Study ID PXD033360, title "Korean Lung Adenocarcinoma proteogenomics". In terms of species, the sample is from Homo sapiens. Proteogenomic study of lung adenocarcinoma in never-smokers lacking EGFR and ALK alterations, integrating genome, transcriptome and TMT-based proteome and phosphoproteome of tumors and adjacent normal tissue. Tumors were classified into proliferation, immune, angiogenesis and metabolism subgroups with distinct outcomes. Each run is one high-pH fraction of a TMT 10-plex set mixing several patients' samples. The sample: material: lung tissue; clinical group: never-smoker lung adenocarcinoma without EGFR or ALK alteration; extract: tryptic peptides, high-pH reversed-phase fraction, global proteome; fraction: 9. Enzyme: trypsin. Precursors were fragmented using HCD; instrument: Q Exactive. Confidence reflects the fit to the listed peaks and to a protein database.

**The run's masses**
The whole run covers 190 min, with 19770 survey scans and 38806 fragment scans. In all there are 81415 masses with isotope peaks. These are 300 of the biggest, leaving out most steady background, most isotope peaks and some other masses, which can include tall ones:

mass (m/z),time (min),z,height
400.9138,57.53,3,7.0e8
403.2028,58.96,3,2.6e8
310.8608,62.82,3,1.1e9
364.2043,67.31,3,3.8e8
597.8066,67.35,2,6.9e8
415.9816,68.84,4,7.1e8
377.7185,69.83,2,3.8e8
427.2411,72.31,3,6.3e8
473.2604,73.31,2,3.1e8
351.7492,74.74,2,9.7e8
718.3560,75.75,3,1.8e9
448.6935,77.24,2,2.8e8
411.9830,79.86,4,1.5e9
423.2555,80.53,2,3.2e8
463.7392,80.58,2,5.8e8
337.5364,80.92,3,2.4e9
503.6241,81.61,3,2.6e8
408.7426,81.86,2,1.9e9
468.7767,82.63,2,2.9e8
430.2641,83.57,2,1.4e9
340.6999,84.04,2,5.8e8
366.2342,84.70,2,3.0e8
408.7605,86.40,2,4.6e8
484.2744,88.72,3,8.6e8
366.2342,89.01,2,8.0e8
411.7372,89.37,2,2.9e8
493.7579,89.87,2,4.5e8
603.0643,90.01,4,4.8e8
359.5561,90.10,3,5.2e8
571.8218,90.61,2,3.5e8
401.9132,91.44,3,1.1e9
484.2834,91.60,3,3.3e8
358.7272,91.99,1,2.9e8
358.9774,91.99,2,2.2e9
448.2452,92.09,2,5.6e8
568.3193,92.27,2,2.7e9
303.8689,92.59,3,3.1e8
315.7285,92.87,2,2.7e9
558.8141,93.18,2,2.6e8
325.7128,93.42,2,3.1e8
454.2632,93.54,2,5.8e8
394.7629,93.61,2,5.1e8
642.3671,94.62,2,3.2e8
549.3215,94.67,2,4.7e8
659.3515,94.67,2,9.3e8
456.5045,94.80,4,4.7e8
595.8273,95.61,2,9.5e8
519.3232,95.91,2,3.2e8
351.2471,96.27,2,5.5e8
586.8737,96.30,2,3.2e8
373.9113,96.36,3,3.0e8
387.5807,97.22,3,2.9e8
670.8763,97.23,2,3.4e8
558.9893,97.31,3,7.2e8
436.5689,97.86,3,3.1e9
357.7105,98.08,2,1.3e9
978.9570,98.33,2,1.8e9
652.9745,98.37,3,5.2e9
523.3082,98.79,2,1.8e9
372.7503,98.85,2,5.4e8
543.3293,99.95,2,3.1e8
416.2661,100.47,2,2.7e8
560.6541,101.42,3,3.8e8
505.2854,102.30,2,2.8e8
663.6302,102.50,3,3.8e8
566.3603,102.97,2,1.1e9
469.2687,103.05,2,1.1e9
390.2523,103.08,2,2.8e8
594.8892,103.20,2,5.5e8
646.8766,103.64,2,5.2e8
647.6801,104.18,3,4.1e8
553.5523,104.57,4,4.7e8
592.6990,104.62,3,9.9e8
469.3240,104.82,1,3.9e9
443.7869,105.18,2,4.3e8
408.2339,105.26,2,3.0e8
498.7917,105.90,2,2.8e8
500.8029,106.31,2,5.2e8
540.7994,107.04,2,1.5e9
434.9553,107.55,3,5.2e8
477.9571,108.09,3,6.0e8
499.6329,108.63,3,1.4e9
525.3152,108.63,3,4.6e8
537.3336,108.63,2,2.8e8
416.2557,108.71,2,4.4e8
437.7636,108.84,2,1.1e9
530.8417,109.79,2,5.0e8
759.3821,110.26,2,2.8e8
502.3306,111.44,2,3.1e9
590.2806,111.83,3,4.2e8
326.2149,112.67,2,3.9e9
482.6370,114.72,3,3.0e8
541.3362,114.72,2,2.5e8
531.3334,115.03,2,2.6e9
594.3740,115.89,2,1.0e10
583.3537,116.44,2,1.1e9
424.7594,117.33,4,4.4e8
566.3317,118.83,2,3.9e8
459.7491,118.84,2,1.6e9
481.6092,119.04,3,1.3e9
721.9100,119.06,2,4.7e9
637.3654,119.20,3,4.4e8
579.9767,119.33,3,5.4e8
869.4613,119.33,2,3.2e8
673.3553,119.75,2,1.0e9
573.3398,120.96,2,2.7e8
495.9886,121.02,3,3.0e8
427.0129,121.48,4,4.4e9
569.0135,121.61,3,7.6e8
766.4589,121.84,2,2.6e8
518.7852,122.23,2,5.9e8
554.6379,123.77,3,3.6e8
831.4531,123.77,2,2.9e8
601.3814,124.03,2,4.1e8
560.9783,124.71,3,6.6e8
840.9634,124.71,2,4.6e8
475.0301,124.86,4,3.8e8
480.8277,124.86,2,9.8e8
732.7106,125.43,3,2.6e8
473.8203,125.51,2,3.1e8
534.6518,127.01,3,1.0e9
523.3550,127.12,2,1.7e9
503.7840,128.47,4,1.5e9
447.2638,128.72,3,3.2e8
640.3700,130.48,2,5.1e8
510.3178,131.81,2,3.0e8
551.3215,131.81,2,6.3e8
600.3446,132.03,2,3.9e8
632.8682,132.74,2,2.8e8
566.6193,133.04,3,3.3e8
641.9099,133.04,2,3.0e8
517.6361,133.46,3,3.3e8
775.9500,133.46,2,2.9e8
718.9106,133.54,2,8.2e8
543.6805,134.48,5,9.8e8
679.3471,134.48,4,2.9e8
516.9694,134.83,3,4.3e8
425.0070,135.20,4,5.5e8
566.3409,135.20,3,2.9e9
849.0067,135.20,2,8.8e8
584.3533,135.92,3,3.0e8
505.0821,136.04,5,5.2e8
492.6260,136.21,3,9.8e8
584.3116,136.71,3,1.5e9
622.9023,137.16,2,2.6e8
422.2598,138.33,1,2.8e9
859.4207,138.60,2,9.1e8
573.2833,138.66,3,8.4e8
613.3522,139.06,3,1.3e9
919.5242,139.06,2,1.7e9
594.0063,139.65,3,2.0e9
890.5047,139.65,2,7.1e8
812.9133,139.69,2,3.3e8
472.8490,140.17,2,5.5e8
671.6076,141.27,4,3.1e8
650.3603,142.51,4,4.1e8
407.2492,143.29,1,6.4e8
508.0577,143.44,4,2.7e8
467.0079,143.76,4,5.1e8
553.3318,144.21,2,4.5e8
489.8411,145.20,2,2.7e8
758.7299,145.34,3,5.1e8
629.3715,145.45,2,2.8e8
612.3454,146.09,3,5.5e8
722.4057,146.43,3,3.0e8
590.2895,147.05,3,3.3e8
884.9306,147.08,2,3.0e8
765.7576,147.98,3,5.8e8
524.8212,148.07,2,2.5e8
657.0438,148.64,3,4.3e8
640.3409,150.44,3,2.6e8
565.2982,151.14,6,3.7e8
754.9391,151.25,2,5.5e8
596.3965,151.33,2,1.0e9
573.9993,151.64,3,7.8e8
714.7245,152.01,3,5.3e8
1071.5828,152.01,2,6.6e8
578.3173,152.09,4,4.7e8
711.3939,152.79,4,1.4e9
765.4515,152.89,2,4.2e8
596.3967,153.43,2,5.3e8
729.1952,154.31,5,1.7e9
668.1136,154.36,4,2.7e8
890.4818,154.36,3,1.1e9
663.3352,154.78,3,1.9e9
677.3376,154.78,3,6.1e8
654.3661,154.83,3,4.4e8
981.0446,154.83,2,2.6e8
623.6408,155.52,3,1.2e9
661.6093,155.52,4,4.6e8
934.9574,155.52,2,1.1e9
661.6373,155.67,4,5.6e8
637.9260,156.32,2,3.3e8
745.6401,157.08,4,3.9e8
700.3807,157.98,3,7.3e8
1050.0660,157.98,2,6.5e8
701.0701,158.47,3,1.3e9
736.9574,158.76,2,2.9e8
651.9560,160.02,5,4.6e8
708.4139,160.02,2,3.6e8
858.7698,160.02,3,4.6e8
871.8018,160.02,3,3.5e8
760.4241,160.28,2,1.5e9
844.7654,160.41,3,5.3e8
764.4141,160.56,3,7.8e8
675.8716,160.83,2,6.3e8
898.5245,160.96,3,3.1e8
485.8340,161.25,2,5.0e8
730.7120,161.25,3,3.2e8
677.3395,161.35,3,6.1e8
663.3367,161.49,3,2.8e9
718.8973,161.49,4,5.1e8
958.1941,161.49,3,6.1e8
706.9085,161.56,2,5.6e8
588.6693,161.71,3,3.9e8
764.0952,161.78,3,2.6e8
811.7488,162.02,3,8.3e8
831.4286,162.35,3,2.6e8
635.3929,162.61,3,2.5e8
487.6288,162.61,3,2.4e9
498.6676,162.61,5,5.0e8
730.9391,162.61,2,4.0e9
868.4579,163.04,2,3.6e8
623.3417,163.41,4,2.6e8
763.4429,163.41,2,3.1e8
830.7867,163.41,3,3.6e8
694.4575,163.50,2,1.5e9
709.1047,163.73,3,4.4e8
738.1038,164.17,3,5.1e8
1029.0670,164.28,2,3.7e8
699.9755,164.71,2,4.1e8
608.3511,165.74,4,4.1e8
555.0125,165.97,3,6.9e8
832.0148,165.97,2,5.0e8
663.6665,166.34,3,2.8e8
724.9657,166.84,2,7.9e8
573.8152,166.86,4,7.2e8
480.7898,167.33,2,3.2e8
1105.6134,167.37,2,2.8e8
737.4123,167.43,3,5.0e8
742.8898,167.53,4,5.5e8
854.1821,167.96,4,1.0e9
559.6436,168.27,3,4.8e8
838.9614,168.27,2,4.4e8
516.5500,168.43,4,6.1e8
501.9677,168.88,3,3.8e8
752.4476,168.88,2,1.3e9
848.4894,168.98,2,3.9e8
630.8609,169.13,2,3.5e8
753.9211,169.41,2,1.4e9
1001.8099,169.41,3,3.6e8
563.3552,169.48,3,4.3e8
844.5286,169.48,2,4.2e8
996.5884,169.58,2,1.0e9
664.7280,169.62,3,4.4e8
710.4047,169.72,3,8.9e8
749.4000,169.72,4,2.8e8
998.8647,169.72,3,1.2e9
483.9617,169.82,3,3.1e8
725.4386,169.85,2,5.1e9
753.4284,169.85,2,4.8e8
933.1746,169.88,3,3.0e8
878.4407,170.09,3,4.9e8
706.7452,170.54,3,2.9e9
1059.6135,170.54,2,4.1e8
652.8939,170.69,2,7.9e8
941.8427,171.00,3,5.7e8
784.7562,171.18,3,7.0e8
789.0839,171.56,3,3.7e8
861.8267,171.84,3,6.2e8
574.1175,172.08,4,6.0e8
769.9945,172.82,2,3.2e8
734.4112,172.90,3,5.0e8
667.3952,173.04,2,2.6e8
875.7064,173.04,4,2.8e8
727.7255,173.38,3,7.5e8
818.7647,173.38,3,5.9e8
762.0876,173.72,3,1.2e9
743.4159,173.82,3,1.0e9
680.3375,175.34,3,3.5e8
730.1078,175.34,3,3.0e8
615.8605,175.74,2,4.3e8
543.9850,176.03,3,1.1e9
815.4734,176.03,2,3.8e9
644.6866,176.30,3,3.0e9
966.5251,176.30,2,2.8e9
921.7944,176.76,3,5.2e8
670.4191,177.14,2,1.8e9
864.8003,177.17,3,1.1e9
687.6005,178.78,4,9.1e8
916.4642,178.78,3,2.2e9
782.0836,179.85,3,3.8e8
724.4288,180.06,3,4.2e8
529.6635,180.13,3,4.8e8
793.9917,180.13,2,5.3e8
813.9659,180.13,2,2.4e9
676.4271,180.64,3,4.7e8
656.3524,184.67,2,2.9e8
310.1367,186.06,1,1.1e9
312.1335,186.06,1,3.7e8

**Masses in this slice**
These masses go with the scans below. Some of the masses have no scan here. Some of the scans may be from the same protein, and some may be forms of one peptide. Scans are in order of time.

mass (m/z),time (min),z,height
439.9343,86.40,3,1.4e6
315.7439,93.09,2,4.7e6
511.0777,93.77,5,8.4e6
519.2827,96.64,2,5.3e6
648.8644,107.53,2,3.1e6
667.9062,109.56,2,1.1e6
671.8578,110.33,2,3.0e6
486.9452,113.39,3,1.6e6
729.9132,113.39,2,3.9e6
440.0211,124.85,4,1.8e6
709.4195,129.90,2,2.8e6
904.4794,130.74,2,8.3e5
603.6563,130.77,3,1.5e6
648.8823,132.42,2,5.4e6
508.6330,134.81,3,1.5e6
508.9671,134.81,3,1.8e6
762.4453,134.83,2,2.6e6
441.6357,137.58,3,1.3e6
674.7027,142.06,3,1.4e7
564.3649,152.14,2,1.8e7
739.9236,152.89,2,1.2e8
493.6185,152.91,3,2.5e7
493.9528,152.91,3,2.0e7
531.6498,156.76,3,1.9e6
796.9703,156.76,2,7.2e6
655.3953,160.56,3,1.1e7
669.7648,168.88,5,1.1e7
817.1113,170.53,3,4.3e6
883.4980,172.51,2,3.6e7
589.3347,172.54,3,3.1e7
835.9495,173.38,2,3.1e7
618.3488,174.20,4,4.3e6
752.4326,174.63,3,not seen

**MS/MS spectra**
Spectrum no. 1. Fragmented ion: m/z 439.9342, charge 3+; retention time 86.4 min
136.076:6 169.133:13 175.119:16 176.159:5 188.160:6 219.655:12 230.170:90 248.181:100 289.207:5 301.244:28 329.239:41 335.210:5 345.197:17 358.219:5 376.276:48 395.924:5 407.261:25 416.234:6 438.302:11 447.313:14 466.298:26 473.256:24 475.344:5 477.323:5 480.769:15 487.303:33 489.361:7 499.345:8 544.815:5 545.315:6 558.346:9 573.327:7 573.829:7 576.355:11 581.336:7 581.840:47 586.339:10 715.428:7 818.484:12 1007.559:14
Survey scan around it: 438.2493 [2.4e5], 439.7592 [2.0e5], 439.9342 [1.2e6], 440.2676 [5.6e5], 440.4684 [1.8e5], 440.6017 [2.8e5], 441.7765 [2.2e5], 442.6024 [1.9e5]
Rank 1: (tmt)-DAGIREAK(tmt) 99%
From: Flotillin-1 (FLOT1, O75955)
Fragment matches:
230.170  tag ion
345.197  b1
358.219  y4-17(2+)
376.276  y1
416.234  b2
447.313  y2
473.256  b3
487.303  y7(2+)
558.346  y3-18
576.355  y3
586.339  b4
715.428  y4-17

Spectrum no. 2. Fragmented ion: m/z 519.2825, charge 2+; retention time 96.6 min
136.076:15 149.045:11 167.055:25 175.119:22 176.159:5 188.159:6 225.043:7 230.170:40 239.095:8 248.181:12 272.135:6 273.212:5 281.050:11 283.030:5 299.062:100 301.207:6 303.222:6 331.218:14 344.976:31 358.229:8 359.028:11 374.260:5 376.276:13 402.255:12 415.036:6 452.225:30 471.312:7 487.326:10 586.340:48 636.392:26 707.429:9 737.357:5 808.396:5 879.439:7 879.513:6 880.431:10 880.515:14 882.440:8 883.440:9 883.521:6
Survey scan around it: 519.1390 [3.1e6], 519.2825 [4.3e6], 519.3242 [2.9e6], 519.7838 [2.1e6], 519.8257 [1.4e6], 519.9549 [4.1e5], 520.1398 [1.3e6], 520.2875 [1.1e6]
Rank 1: (tmt)-AGLDYNR 95%
From: Nesprin-2 (SYNE2, Q8WXH0)
Fragment matches:
136.076  imm(Y)
175.119  y1
230.170  tag ion
272.135  y2-17
273.212  a1
301.207  b1
358.229  b2
452.225  y3
471.312  b3
586.340  b4
737.357  y6

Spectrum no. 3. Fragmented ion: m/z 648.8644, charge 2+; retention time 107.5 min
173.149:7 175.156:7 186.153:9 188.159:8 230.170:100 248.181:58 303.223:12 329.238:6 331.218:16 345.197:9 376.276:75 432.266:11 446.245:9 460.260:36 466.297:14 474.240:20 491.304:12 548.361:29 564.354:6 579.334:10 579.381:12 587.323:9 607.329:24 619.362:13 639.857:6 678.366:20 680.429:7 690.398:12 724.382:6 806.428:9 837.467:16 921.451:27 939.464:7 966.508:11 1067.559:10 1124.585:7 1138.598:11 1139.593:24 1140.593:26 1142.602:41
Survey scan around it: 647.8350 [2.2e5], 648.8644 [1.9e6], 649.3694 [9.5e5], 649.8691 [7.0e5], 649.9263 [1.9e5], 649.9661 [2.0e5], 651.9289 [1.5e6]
Rank 1: (tmt)-TEFAQDK(tmt) 99%
From: tRNA (adenine(58)-N(1))-methyltransferase non-catalytic subunit TRM6 (TRMT6, Q9UJA5)
Fragment matches:
230.170  tag ion
303.223  a1
331.218  b1
376.276  y1
432.266  a2
460.260  b2
491.304  y2
579.334  a3
607.329  b3
619.362  y3
639.857  parent-18(2+)
678.366  b4
690.398  y4
806.428  b5
837.467  y5
921.451  b6
966.508  y6

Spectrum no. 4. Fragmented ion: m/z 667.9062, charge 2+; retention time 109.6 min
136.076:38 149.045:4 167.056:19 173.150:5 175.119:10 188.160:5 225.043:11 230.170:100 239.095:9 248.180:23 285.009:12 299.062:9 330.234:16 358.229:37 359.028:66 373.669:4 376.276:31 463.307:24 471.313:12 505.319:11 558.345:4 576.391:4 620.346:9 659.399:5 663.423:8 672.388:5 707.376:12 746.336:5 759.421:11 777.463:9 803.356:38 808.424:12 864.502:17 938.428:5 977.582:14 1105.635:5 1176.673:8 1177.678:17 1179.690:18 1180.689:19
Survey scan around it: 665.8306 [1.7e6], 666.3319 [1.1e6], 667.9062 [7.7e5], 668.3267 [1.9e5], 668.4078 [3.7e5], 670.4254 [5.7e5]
Rank 1: (tmt)-QLSNSISK(tmt) 99%
From: PHD finger protein 21A (PHF21A, Q96BD5)
Fragment matches:
230.170  tag ion
330.234  a1
358.229  b1
376.276  y1
463.307  y2
471.313  b2
558.345  b3
576.391  y3
659.399  parent-17(2+)
663.423  y4
672.388  b4
759.421  b5
777.463  y5
864.502  y6
977.582  y7

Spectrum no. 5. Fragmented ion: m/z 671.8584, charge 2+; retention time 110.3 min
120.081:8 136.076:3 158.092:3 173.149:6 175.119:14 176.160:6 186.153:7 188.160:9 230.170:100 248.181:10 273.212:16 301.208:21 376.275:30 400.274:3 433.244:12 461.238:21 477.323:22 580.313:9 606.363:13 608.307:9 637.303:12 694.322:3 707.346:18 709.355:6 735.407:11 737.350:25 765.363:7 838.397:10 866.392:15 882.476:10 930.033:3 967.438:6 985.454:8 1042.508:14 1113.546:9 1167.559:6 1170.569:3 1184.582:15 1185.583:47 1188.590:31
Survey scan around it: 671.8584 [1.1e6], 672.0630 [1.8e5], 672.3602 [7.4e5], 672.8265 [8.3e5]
Rank 1: (tmt)-AC(cam)FEETK(tmt) 99%
From: Nesprin-2 (SYNE2, Q8WXH0)
Fragment matches:
120.081  imm(F)
230.170  tag ion
273.212  a1
301.208  b1
376.275  y1
433.244  a2
461.238  b2
477.323  y2
580.313  a3
606.363  y3
608.307  b3
709.355  a4
735.407  y4
737.350  b4
838.397  a5
866.392  b5
882.476  y5
967.438  b6
1042.508  y6

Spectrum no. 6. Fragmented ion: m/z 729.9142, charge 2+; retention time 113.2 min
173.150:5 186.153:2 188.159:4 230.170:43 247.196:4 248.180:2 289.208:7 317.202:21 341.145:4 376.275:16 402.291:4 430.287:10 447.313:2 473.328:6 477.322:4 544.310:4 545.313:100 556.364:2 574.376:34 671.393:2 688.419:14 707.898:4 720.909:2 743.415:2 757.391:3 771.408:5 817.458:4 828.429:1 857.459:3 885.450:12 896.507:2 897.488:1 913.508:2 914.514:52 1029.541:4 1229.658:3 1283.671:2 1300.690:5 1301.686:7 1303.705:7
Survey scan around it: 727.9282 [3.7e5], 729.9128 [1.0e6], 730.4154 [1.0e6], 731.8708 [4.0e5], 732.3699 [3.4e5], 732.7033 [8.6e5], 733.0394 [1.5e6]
Rank 1: (tmt)-SLDPENPTK(tmt) 99%
From: Large ribosomal subunit protein uL22 (RPL17, P18621)
Fragment matches:
230.170  tag ion
289.208  a1
317.202  b1
341.145  internal PEN
376.275  y1
402.291  a2
430.287  b2
477.322  y2
545.313  b3
556.364  y3-18
574.376  y3
671.393  y4-17
688.419  y4
720.909  parent-18(2+)
743.415  a5
771.408  b5
817.458  y5
857.459  a6
885.450  b6
896.507  y6-18
897.488  y6-17
914.514  y6
1029.541  y7

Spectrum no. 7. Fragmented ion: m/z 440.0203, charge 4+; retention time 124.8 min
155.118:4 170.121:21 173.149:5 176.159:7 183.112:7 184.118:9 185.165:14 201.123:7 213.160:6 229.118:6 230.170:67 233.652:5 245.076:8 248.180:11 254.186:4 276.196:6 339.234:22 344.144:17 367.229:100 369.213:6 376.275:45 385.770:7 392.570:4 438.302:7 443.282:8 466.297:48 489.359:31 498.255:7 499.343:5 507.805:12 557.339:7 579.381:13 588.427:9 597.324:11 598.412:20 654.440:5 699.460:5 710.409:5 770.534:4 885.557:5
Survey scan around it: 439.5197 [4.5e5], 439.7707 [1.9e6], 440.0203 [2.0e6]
Rank 1: (tmt)-HVLVEDVM(ox)VLK(tmt) isolated at M+1 90%
From: Nesprin-2 (SYNE2, Q8WXH0)
Fragment matches:
184.118  b1(2+)
185.165  internal VL-28
201.123  internal VE-28
213.160  internal VL
229.118  internal VE
230.170  tag ion
233.652  b2(2+)
245.076  internal ED
339.234  a1
344.144  internal VED
367.229  b1
376.275  y1
438.302  a2
466.297  b2
489.359  y2
579.381  b3
588.427  y3
770.534  y5-64
885.557  y6-64

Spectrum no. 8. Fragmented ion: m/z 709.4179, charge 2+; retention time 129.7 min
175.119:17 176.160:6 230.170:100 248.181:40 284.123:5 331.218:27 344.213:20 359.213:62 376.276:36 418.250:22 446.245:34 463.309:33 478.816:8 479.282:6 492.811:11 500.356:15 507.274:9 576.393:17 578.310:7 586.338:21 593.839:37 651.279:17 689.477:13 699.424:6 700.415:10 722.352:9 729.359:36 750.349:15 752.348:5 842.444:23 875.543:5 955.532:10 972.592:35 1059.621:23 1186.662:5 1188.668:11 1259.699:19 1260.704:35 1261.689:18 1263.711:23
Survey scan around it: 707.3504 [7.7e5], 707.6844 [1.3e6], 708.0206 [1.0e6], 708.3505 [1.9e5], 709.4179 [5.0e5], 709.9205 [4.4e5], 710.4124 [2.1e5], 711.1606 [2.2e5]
Rank 1: (tmt)-ESPGELISK(tmt) 99%
From: Nesprin-2 (SYNE2, Q8WXH0)
Fragment matches:
230.170  tag ion
284.123  internal PGE
331.218  a1
359.213  b1
376.276  y1
418.250  a2
446.245  b2
463.309  y2
576.393  y3
689.477  y4
700.415  parent-18(2+)
729.359  b5
842.444  b6
875.543  y6
955.532  b7
972.592  y7
1059.621  y8

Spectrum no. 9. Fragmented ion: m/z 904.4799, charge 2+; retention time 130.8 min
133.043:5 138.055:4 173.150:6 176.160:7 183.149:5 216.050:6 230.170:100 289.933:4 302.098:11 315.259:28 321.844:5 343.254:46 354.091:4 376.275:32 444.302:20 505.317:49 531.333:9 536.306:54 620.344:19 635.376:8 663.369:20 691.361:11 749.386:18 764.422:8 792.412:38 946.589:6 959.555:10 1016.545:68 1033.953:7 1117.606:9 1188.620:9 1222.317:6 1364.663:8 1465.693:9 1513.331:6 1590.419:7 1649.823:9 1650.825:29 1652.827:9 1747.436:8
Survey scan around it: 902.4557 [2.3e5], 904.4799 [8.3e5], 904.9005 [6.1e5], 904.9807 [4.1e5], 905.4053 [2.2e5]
Rank 1: (tmt)-LTSC(cam)TPGLEDEK(tmt) 99%
From: Nesprin-2 (SYNE2, Q8WXH0)
Fragment matches:
133.043  imm(C(cam))
230.170  tag ion
315.259  a1
343.254  b1
376.275  y1
444.302  b2
505.317  y2
531.333  b3
620.344  y3
663.369  a4
691.361  b4
749.386  y4
764.422  a5
792.412  b5
1016.545  y7
1188.620  b9
1364.663  y10
1465.693  y11

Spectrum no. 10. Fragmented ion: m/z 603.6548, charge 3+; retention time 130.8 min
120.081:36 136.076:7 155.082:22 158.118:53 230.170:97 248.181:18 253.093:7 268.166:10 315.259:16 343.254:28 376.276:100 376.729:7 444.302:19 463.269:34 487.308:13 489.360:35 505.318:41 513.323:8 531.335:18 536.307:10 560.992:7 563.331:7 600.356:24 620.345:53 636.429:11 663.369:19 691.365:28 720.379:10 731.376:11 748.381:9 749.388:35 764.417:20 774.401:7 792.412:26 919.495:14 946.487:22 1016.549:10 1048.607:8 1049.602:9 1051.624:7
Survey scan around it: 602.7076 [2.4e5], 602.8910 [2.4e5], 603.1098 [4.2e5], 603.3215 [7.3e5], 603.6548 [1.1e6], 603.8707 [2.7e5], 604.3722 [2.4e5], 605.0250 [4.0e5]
Rank 1: (tmt)-LTSC(cam)TPGLEDEK(tmt) isolated at M+1 99%
From: Nesprin-2 (SYNE2, Q8WXH0)
Fragment matches:
155.082  internal PG
230.170  tag ion
268.166  internal PGL
315.259  a1
343.254  b1
376.276  y1
444.302  b2
487.308  y2-18
505.318  y2
513.323  b3-18
531.335  b3
620.345  y3
663.369  a4
691.365  b4
731.376  y4-18
749.388  y4
764.417  a5
774.401  b5-18
792.412  b5
919.495  y6
946.487  b7
1016.549  y7

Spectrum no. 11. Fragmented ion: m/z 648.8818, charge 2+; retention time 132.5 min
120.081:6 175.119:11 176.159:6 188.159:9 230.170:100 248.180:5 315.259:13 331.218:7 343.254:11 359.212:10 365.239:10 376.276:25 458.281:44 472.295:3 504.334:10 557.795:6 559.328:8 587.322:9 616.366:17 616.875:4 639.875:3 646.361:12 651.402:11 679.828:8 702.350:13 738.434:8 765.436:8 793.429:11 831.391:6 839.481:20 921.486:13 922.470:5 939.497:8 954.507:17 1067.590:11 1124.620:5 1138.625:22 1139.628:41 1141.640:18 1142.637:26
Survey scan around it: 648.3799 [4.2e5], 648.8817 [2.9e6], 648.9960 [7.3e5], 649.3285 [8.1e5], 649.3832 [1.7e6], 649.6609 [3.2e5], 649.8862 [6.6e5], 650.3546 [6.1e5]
Rank 1: (tmt)-LDTSFQK(tmt) 99%
From: Nesprin-2 (SYNE2, Q8WXH0)
Fragment matches:
120.081  imm(F)
230.170  tag ion
315.259  a1
343.254  b1
376.276  y1
458.281  b2
504.334  y2
559.328  b3
639.875  parent-18(2+)
646.361  b4
651.402  y3
738.434  y4
765.436  a5
793.429  b5
839.481  y5
921.486  b6
954.507  y6

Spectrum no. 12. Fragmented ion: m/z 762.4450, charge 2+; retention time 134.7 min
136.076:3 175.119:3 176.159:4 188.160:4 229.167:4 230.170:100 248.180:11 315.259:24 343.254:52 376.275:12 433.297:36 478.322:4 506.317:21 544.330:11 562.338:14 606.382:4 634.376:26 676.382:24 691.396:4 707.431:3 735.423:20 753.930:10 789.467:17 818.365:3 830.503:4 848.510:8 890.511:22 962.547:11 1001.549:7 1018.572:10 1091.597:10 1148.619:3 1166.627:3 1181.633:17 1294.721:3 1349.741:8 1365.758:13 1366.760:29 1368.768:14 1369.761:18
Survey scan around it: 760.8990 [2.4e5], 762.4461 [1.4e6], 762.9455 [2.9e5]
Rank 1: (tmt)-LYQTLNEGK(tmt) 99%
From: Nesprin-2 (SYNE2, Q8WXH0)
Fragment matches:
136.076  imm(Y)
230.170  tag ion
315.259  a1
343.254  b1
376.275  y1
433.297  y2
478.322  a2
506.317  b2
544.330  y3-18
562.338  y3
606.382  a3
634.376  b3
676.382  y4
707.431  a4
735.423  b4
753.930  parent-17(2+)
789.467  y5
830.503  b5-18
848.510  b5
890.511  y6
962.547  b6
1001.549  y7-17
1018.572  y7
1091.597  b7
1148.619  b8
1181.633  y8

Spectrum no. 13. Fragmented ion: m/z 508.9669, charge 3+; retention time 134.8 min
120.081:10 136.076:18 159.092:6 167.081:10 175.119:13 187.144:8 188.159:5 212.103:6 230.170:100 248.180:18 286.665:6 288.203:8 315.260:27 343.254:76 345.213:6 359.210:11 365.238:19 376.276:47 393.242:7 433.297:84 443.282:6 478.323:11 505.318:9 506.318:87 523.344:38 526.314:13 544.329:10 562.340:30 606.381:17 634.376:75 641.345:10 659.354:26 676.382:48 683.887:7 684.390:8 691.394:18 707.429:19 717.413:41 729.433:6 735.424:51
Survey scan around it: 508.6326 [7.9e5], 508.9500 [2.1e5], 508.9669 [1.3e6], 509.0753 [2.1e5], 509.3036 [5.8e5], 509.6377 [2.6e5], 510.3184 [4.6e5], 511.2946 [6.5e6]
Rank 1: (tmt)-LYQTLNEGK(tmt) isolated at M+1 99%
From: Nesprin-2 (SYNE2, Q8WXH0)
Fragment matches:
136.076  imm(Y)
230.170  tag ion
315.260  a1
343.254  b1
376.276  y1
433.297  y2
478.323  a2
506.318  b2
544.329  y3-18
562.340  y3
606.381  a3
634.376  b3
659.354  y4-17
676.382  y4
707.429  a4
717.413  b4-18
735.424  b4

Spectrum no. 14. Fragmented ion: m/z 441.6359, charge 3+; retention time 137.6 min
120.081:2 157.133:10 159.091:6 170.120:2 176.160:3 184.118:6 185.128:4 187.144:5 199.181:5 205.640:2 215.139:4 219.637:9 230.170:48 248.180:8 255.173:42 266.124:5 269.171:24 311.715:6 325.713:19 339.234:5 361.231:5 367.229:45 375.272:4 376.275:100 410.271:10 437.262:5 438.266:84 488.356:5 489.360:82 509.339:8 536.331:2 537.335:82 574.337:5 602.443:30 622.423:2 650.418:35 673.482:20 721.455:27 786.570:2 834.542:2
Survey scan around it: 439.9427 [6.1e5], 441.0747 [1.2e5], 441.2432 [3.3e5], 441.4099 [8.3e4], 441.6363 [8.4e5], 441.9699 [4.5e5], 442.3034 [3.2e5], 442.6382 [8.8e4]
Rank 1: (tmt)-HAVLALLK(tmt) 99%
From: Tuberin (TSC2, P49815)
Fragment matches:
157.133  internal LA-28
184.118  b1(2+)
185.128  internal LA
219.637  b2(2+)
230.170  tag ion
269.171  b3(2+)
325.713  b4(2+)
339.234  a1
361.231  b5(2+)
367.229  b1
376.275  y1
410.271  a2
438.266  b2
489.360  y2
509.339  a3
537.335  b3
602.443  y3
622.423  a4
650.418  b4
673.482  y4
721.455  b5
786.570  y5
834.542  b6

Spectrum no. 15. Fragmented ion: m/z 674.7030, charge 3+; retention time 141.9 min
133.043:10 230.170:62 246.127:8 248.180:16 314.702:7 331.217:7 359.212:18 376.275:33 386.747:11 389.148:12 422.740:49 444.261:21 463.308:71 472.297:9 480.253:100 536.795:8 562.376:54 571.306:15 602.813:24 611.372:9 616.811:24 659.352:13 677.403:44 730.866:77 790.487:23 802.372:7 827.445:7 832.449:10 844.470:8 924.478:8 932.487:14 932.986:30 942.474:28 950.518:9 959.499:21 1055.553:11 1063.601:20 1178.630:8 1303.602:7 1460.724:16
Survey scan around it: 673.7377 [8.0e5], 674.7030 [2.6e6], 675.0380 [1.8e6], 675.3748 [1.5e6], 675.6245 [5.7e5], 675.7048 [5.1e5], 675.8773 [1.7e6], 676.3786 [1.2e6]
Rank 1: (tmt)-EIRTDDLC(cam)LDVSK(tmt) 99%
From: Polypeptide N-acetylgalactosaminyltransferase 1 (GALNT1, Q10472)
Fragment matches:
133.043  imm(C(cam))
230.170  tag ion
314.702  b3(2+)
331.217  a1
359.212  b1
376.275  y1
389.148  internal DLC(cam)
422.740  b5(2+)
463.308  y2
472.297  b2
480.253  b6(2+)
536.795  b7(2+)
562.376  y3
611.372  b3-17
616.811  b8(2+)
677.403  y4
730.866  b10(2+)
790.487  y5
827.445  b5-17
832.449  y12(2+)
844.470  b5
942.474  b6-17
950.518  y6
959.499  b6
1055.553  b7-17
1063.601  y7
1178.630  y8
1460.724  b10

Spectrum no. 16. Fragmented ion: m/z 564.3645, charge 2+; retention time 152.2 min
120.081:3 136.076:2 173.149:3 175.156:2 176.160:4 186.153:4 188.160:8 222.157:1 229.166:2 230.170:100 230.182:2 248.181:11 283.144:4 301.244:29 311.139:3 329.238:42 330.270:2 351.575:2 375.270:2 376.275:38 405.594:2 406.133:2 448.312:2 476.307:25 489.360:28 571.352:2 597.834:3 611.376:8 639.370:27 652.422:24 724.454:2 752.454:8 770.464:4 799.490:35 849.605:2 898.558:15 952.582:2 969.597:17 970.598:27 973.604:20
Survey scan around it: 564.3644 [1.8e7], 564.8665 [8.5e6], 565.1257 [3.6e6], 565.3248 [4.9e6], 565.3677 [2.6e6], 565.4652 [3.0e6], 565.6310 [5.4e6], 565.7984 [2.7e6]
Rank 1: none found

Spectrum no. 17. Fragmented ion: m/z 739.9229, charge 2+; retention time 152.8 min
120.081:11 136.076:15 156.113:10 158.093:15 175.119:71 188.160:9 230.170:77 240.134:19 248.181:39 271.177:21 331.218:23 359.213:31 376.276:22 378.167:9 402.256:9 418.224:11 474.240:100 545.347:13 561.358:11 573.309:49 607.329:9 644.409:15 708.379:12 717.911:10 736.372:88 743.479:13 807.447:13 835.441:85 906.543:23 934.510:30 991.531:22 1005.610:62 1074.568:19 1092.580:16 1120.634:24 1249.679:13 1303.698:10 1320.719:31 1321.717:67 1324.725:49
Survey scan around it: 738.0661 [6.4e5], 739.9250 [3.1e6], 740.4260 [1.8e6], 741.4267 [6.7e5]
Rank 1: (tmt)-EDVYVVGTVLR 99%
From: C4b-binding protein alpha chain (C4BPA, P04003)
Fragment matches:
136.076  imm(Y)
158.093  y1-17
175.119  y1
230.170  tag ion
271.177  y2-17
331.218  a1
359.213  b1
378.167  internal DVY
474.240  b2
573.309  b3
644.409  y6
708.379  a4
736.372  b4
743.479  y7
807.447  a5
835.441  b5
906.543  y8
934.510  b6
991.531  b7
1005.610  y9
1074.568  b8-18
1092.580  b8
1120.634  y10

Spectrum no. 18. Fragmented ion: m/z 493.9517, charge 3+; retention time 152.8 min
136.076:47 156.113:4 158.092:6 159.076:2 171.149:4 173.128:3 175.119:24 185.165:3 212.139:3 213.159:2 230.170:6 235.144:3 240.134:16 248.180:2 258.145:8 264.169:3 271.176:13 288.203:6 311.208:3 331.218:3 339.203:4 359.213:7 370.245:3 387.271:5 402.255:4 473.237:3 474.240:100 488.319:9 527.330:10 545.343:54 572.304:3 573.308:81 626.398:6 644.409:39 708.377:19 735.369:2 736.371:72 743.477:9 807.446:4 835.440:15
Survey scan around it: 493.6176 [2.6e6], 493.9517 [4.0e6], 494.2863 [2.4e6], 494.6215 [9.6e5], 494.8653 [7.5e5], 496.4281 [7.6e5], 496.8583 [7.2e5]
Rank 1: (tmt)-EDVYVVGTVLR isolated at M+1 99%
From: C4b-binding protein alpha chain (C4BPA, P04003)
Fragment matches:
136.076  imm(Y)
158.092  y1-17
159.076  internal GT
175.119  y1
185.165  internal VL-28
213.159  internal VL
230.170  tag ion
240.134  internal VGT-18
258.145  internal VGT
264.169  y5-18(2+)
271.176  y2-17
288.203  y2
331.218  a1
359.213  b1
370.245  y3-17
387.271  y3
474.240  b2
488.319  y4
527.330  y5-18
545.343  y5
573.308  b3
626.398  y6-18
644.409  y6
708.377  a4
736.371  b4
743.477  y7
807.446  a5
835.440  b5

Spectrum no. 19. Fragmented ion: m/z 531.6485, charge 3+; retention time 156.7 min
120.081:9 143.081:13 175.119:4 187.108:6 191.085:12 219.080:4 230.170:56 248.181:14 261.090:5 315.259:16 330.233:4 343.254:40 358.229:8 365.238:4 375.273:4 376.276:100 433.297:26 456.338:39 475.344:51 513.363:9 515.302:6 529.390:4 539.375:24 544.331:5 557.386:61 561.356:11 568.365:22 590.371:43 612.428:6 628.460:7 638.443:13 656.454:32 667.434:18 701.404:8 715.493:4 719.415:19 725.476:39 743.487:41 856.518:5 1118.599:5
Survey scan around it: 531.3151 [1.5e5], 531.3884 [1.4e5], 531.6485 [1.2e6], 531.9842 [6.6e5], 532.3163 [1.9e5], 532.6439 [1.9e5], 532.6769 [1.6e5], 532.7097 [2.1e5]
Rank 1: (tmt)-IITVSMEDVK(tmt) 99%
From: RNA cytosine C(5)-methyltransferase NSUN2 (NSUN2, Q08J23)
Fragment matches:
187.108  internal VS
191.085  internal SM-28
219.080  internal SM
230.170  tag ion
261.090  internal ME
315.259  a1
343.254  b1
376.276  y1
456.338  b2
475.344  y2
529.390  a3
539.375  b3-18
557.386  b3
590.371  y3
628.460  a4
638.443  b4-18
656.454  b4
701.404  y4-18
715.493  a5
719.415  y4
725.476  b5-18
743.487  b5
856.518  b6-18
1118.599  b8

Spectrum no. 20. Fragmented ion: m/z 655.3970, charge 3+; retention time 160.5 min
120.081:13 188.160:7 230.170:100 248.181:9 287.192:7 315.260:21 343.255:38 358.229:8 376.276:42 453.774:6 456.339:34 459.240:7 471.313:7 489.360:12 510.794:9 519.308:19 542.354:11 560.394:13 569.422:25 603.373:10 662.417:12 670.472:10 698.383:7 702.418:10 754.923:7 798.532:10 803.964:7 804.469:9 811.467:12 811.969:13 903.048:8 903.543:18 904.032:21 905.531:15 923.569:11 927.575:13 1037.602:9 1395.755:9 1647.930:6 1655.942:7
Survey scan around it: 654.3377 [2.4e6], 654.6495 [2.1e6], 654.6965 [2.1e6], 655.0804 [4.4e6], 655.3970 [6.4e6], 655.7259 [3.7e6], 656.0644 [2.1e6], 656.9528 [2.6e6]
Rank 1: (tmt)-ILLTQENPFFRK(tmt) 99%
From: RNA cytosine C(5)-methyltransferase NSUN2 (NSUN2, Q08J23)
Fragment matches:
120.081  imm(F)
230.170  tag ion
315.260  a1
343.255  b1
376.276  y1
453.774  y5-17(2+)
456.339  b2
510.794  y6-17(2+)
519.308  y6(2+)
569.422  b3
662.417  y3-17
670.472  b4
698.383  y9(2+)
754.923  y10(2+)
798.532  b5
811.467  y11(2+)
811.969  y11(2+) 13C
923.569  y5
927.575  b6
1037.602  y6
1395.755  y9

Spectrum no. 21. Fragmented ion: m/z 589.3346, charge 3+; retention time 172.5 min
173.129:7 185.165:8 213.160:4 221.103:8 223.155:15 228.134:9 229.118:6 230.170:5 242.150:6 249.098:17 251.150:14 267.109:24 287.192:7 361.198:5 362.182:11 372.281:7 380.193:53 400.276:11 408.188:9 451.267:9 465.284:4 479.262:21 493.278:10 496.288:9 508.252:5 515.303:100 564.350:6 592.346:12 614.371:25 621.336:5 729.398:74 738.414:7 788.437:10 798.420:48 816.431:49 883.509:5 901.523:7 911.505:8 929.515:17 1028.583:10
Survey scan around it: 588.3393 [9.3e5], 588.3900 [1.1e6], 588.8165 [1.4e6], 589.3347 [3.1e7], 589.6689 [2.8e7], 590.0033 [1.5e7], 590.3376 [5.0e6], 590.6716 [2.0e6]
Rank 1: (tmt)-GLDVDSLVIEHIQV 99%
From: Large ribosomal subunit protein uL22 (RPL17, P18621)
Fragment matches:
185.165  internal LV-28
213.160  internal LV
223.155  internal HI-28
228.134  y2-18
229.118  y2-17
230.170  tag ion
242.150  internal IQ
249.098  internal EH-18
251.150  internal HI
267.109  internal EH
287.192  b1
361.198  y6-17(2+)
362.182  internal IEH-18
372.281  a2
380.193  internal IEH
400.276  b2
479.262  y4-17
493.278  internal IEHI
496.288  y4
508.252  internal EHIQ
515.303  b3
614.371  b4
729.398  b5
738.414  y6
788.437  a6
798.420  b6-18
816.431  b6
901.523  a7
911.505  b7-18
929.515  b7
1028.583  b8

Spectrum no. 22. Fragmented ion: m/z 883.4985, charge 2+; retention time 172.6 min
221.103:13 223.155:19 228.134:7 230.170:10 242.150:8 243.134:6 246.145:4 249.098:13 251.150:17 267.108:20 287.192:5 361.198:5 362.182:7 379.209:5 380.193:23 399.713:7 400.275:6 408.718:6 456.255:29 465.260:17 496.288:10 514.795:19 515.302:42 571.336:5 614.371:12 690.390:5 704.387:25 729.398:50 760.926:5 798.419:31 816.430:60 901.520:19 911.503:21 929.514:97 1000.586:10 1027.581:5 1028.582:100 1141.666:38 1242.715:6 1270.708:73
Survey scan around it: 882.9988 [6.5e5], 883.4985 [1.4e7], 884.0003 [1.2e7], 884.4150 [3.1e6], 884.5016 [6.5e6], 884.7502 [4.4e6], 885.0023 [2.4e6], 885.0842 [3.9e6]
Same neutral mass as scan 21, in a different charge state and at about the same time. The peaks in common include scan 21's b2, b3, b4, b5, b6, b7, b8 and y4.
Rank 1: (tmt)-GLDVDSLVIEHIQV 99%
From: Large ribosomal subunit protein uL22 (RPL17, P18621)
Fragment matches:
223.155  internal HI-28
228.134  y2-18
230.170  tag ion
242.150  internal IQ
243.134  internal IE
246.145  y2
249.098  internal EH-18
251.150  internal HI
267.108  internal EH
287.192  b1
362.182  internal IEH-18
379.209  internal HIQ
380.193  internal IEH
400.275  b2
496.288  y4
515.302  b3
614.371  b4
704.387  b11(2+)
729.398  b5
760.926  b12(2+)
798.419  b6-18
816.430  b6
901.520  a7
911.503  b7-18
929.514  b7
1000.586  a8
1028.582  b8
1141.666  b9
1242.715  a10
1270.708  b10

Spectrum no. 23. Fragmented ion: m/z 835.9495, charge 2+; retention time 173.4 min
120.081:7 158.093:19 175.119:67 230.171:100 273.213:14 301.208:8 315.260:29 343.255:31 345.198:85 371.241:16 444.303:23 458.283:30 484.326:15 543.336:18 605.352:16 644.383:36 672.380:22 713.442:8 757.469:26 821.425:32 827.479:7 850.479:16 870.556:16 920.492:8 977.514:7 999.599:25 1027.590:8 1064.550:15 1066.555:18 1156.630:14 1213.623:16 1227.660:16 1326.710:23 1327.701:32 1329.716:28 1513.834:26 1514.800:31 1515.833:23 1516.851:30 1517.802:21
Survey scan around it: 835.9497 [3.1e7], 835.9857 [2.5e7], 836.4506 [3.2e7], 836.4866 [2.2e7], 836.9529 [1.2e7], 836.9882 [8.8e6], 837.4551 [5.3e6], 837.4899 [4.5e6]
Rank 1: (tmt)-DIFSEVGSVVSFR 99%
From: Cleavage stimulation factor subunit 2 tau variant (CSTF2T, Q9H0L4)
Fragment matches:
120.081  imm(F)
158.093  y1-17
175.119  y1
230.171  tag ion
345.198  b1
458.283  b2
605.352  b3
821.425  b5
850.479  y8
920.492  b6
977.514  b7
1064.550  b8
1066.555  y10
1213.623  y11
1326.710  y12

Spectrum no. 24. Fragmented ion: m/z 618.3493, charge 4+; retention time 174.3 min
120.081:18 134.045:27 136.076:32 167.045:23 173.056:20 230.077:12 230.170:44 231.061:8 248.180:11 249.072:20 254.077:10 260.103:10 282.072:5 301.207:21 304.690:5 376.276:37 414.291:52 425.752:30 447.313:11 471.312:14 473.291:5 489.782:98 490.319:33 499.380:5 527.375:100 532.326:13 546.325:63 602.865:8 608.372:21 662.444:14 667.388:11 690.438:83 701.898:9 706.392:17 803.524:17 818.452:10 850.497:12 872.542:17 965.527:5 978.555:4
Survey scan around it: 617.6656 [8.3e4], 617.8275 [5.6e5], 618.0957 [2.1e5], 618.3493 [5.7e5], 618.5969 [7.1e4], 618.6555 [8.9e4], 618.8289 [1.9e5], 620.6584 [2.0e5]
Rank 1: (tmt)-IQHLEQLLESITESENK(tmt) isolated at M+1 90%
From: Nesprin-2 (SYNE2, Q8WXH0)
Fragment matches:
230.170  tag ion
304.690  b3(2+)
376.276  y1
425.752  b5(2+)
471.312  b2
473.291  y2-17
489.782  b6(2+)
490.319  y2
546.325  b7(2+)
602.865  b8(2+)
608.372  b3
667.388  b9(2+)
701.898  b10-18(2+)
706.392  y4
850.497  b5
978.555  b6

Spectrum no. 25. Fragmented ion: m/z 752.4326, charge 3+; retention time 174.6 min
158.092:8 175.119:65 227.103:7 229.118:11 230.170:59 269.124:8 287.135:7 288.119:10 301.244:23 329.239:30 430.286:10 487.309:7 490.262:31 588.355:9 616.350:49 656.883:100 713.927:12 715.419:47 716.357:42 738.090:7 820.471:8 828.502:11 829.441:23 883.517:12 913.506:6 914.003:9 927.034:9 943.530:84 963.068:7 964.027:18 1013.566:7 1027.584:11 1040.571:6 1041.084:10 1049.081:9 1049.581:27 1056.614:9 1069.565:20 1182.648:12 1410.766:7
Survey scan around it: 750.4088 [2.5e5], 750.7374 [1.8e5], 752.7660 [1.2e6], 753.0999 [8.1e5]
Rank 1: (tmt)-VTGEVLDILTRLPESVER 99%
From: Flotillin-1 (FLOT1, O75955)
Fragment matches:
158.092  y1-17
175.119  y1
227.103  internal PE
229.118  internal EV
230.170  tag ion
287.135  y2-17
288.119  internal TGE
301.244  a1
329.239  b1
430.286  b2
487.309  b3
490.262  y4
588.355  a4
616.350  b4
656.883  y11(2+)
713.927  b11(2+)
715.419  b5
716.357  y6
820.471  y14(2+)
828.502  b6
829.441  y7
883.517  b14(2+)
913.506  y16(2+)
914.003  y16(2+) 13C
927.034  b15(2+)
943.530  b7
964.027  y17(2+)
1041.084  b17(2+)
1056.614  b8
1069.565  y9-17
1182.648  y10-17
1410.766  y12-17

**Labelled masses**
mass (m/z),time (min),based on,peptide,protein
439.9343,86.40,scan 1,(tmt)-DAGIREAK(tmt),FLOT1
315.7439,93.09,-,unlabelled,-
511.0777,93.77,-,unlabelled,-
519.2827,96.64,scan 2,(tmt)-AGLDYNR,SYNE2
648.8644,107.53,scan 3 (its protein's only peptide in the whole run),(tmt)-TEFAQDK(tmt),TRMT6 (rests on one peptide)
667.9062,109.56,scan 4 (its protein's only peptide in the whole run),(tmt)-QLSNSISK(tmt),PHF21A (rests on one peptide)
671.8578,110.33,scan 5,(tmt)-AC(cam)FEETK(tmt),SYNE2
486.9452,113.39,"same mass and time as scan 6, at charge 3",(tmt)-SLDPENPTK(tmt),RPL17
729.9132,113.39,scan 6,(tmt)-SLDPENPTK(tmt),RPL17
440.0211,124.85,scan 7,(tmt)-HVLVEDVM(ox)VLK(tmt) isolated at M+1,SYNE2
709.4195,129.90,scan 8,(tmt)-ESPGELISK(tmt),SYNE2
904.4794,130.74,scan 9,(tmt)-LTSC(cam)TPGLEDEK(tmt),SYNE2
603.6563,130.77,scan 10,(tmt)-LTSC(cam)TPGLEDEK(tmt) isolated at M+1,SYNE2
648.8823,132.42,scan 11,(tmt)-LDTSFQK(tmt),SYNE2
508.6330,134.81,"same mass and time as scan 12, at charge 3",(tmt)-LYQTLNEGK(tmt),SYNE2
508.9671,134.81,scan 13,(tmt)-LYQTLNEGK(tmt) isolated at M+1,SYNE2
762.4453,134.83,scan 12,(tmt)-LYQTLNEGK(tmt),SYNE2
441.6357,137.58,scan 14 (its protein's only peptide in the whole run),(tmt)-HAVLALLK(tmt),TSC2 (rests on one peptide)
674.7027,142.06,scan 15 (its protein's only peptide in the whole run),(tmt)-EIRTDDLC(cam)LDVSK(tmt),GALNT1 (rests on one peptide)
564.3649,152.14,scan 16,unlabelled,-
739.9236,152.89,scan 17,(tmt)-EDVYVVGTVLR,C4BPA
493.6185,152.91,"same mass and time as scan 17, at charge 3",(tmt)-EDVYVVGTVLR,C4BPA
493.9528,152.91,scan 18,(tmt)-EDVYVVGTVLR isolated at M+1,C4BPA
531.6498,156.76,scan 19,(tmt)-IITVSMEDVK(tmt),NSUN2
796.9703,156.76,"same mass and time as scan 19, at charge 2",(tmt)-IITVSMEDVK(tmt),NSUN2
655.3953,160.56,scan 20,(tmt)-ILLTQENPFFRK(tmt),NSUN2
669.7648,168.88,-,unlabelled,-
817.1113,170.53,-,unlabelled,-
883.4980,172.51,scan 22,(tmt)-GLDVDSLVIEHIQV,RPL17
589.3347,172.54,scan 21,(tmt)-GLDVDSLVIEHIQV,RPL17
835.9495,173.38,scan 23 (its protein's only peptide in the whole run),(tmt)-DIFSEVGSVVSFR,CSTF2T (rests on one peptide)
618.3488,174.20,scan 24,(tmt)-IQHLEQLLESITESENK(tmt) isolated at M+1,SYNE2
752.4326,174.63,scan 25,(tmt)-VTGEVLDILTRLPESVER,FLOT1

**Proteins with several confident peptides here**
- Scans 1 and 25: 2 peptides of Flotillin-1 (FLOT1, O75955). These scans cover residues 186-193 and 393-410 of its 427 residues.
- Scans 2, 5, 7, 8, 9, 10, 11, 12, 13 and 24: 8 peptides of Nesprin-2 (SYNE2, Q8WXH0). These scans cover residues 535-541, 600-606, 872-880, 4630-4636, 4895-4903, 5162-5178, 5878-5888 and 6347-6358 of its 6885 residues.
- Scans 6, 21 and 22: 2 peptides of Large ribosomal subunit protein uL22 (RPL17, P18621). These scans cover residues 5-13 and 106-119 of its 184 residues.
- Scans 19 and 20: 2 peptides of RNA cytosine C(5)-methyltransferase NSUN2 (NSUN2, Q08J23). These scans cover residues 619-640 of its 767 residues.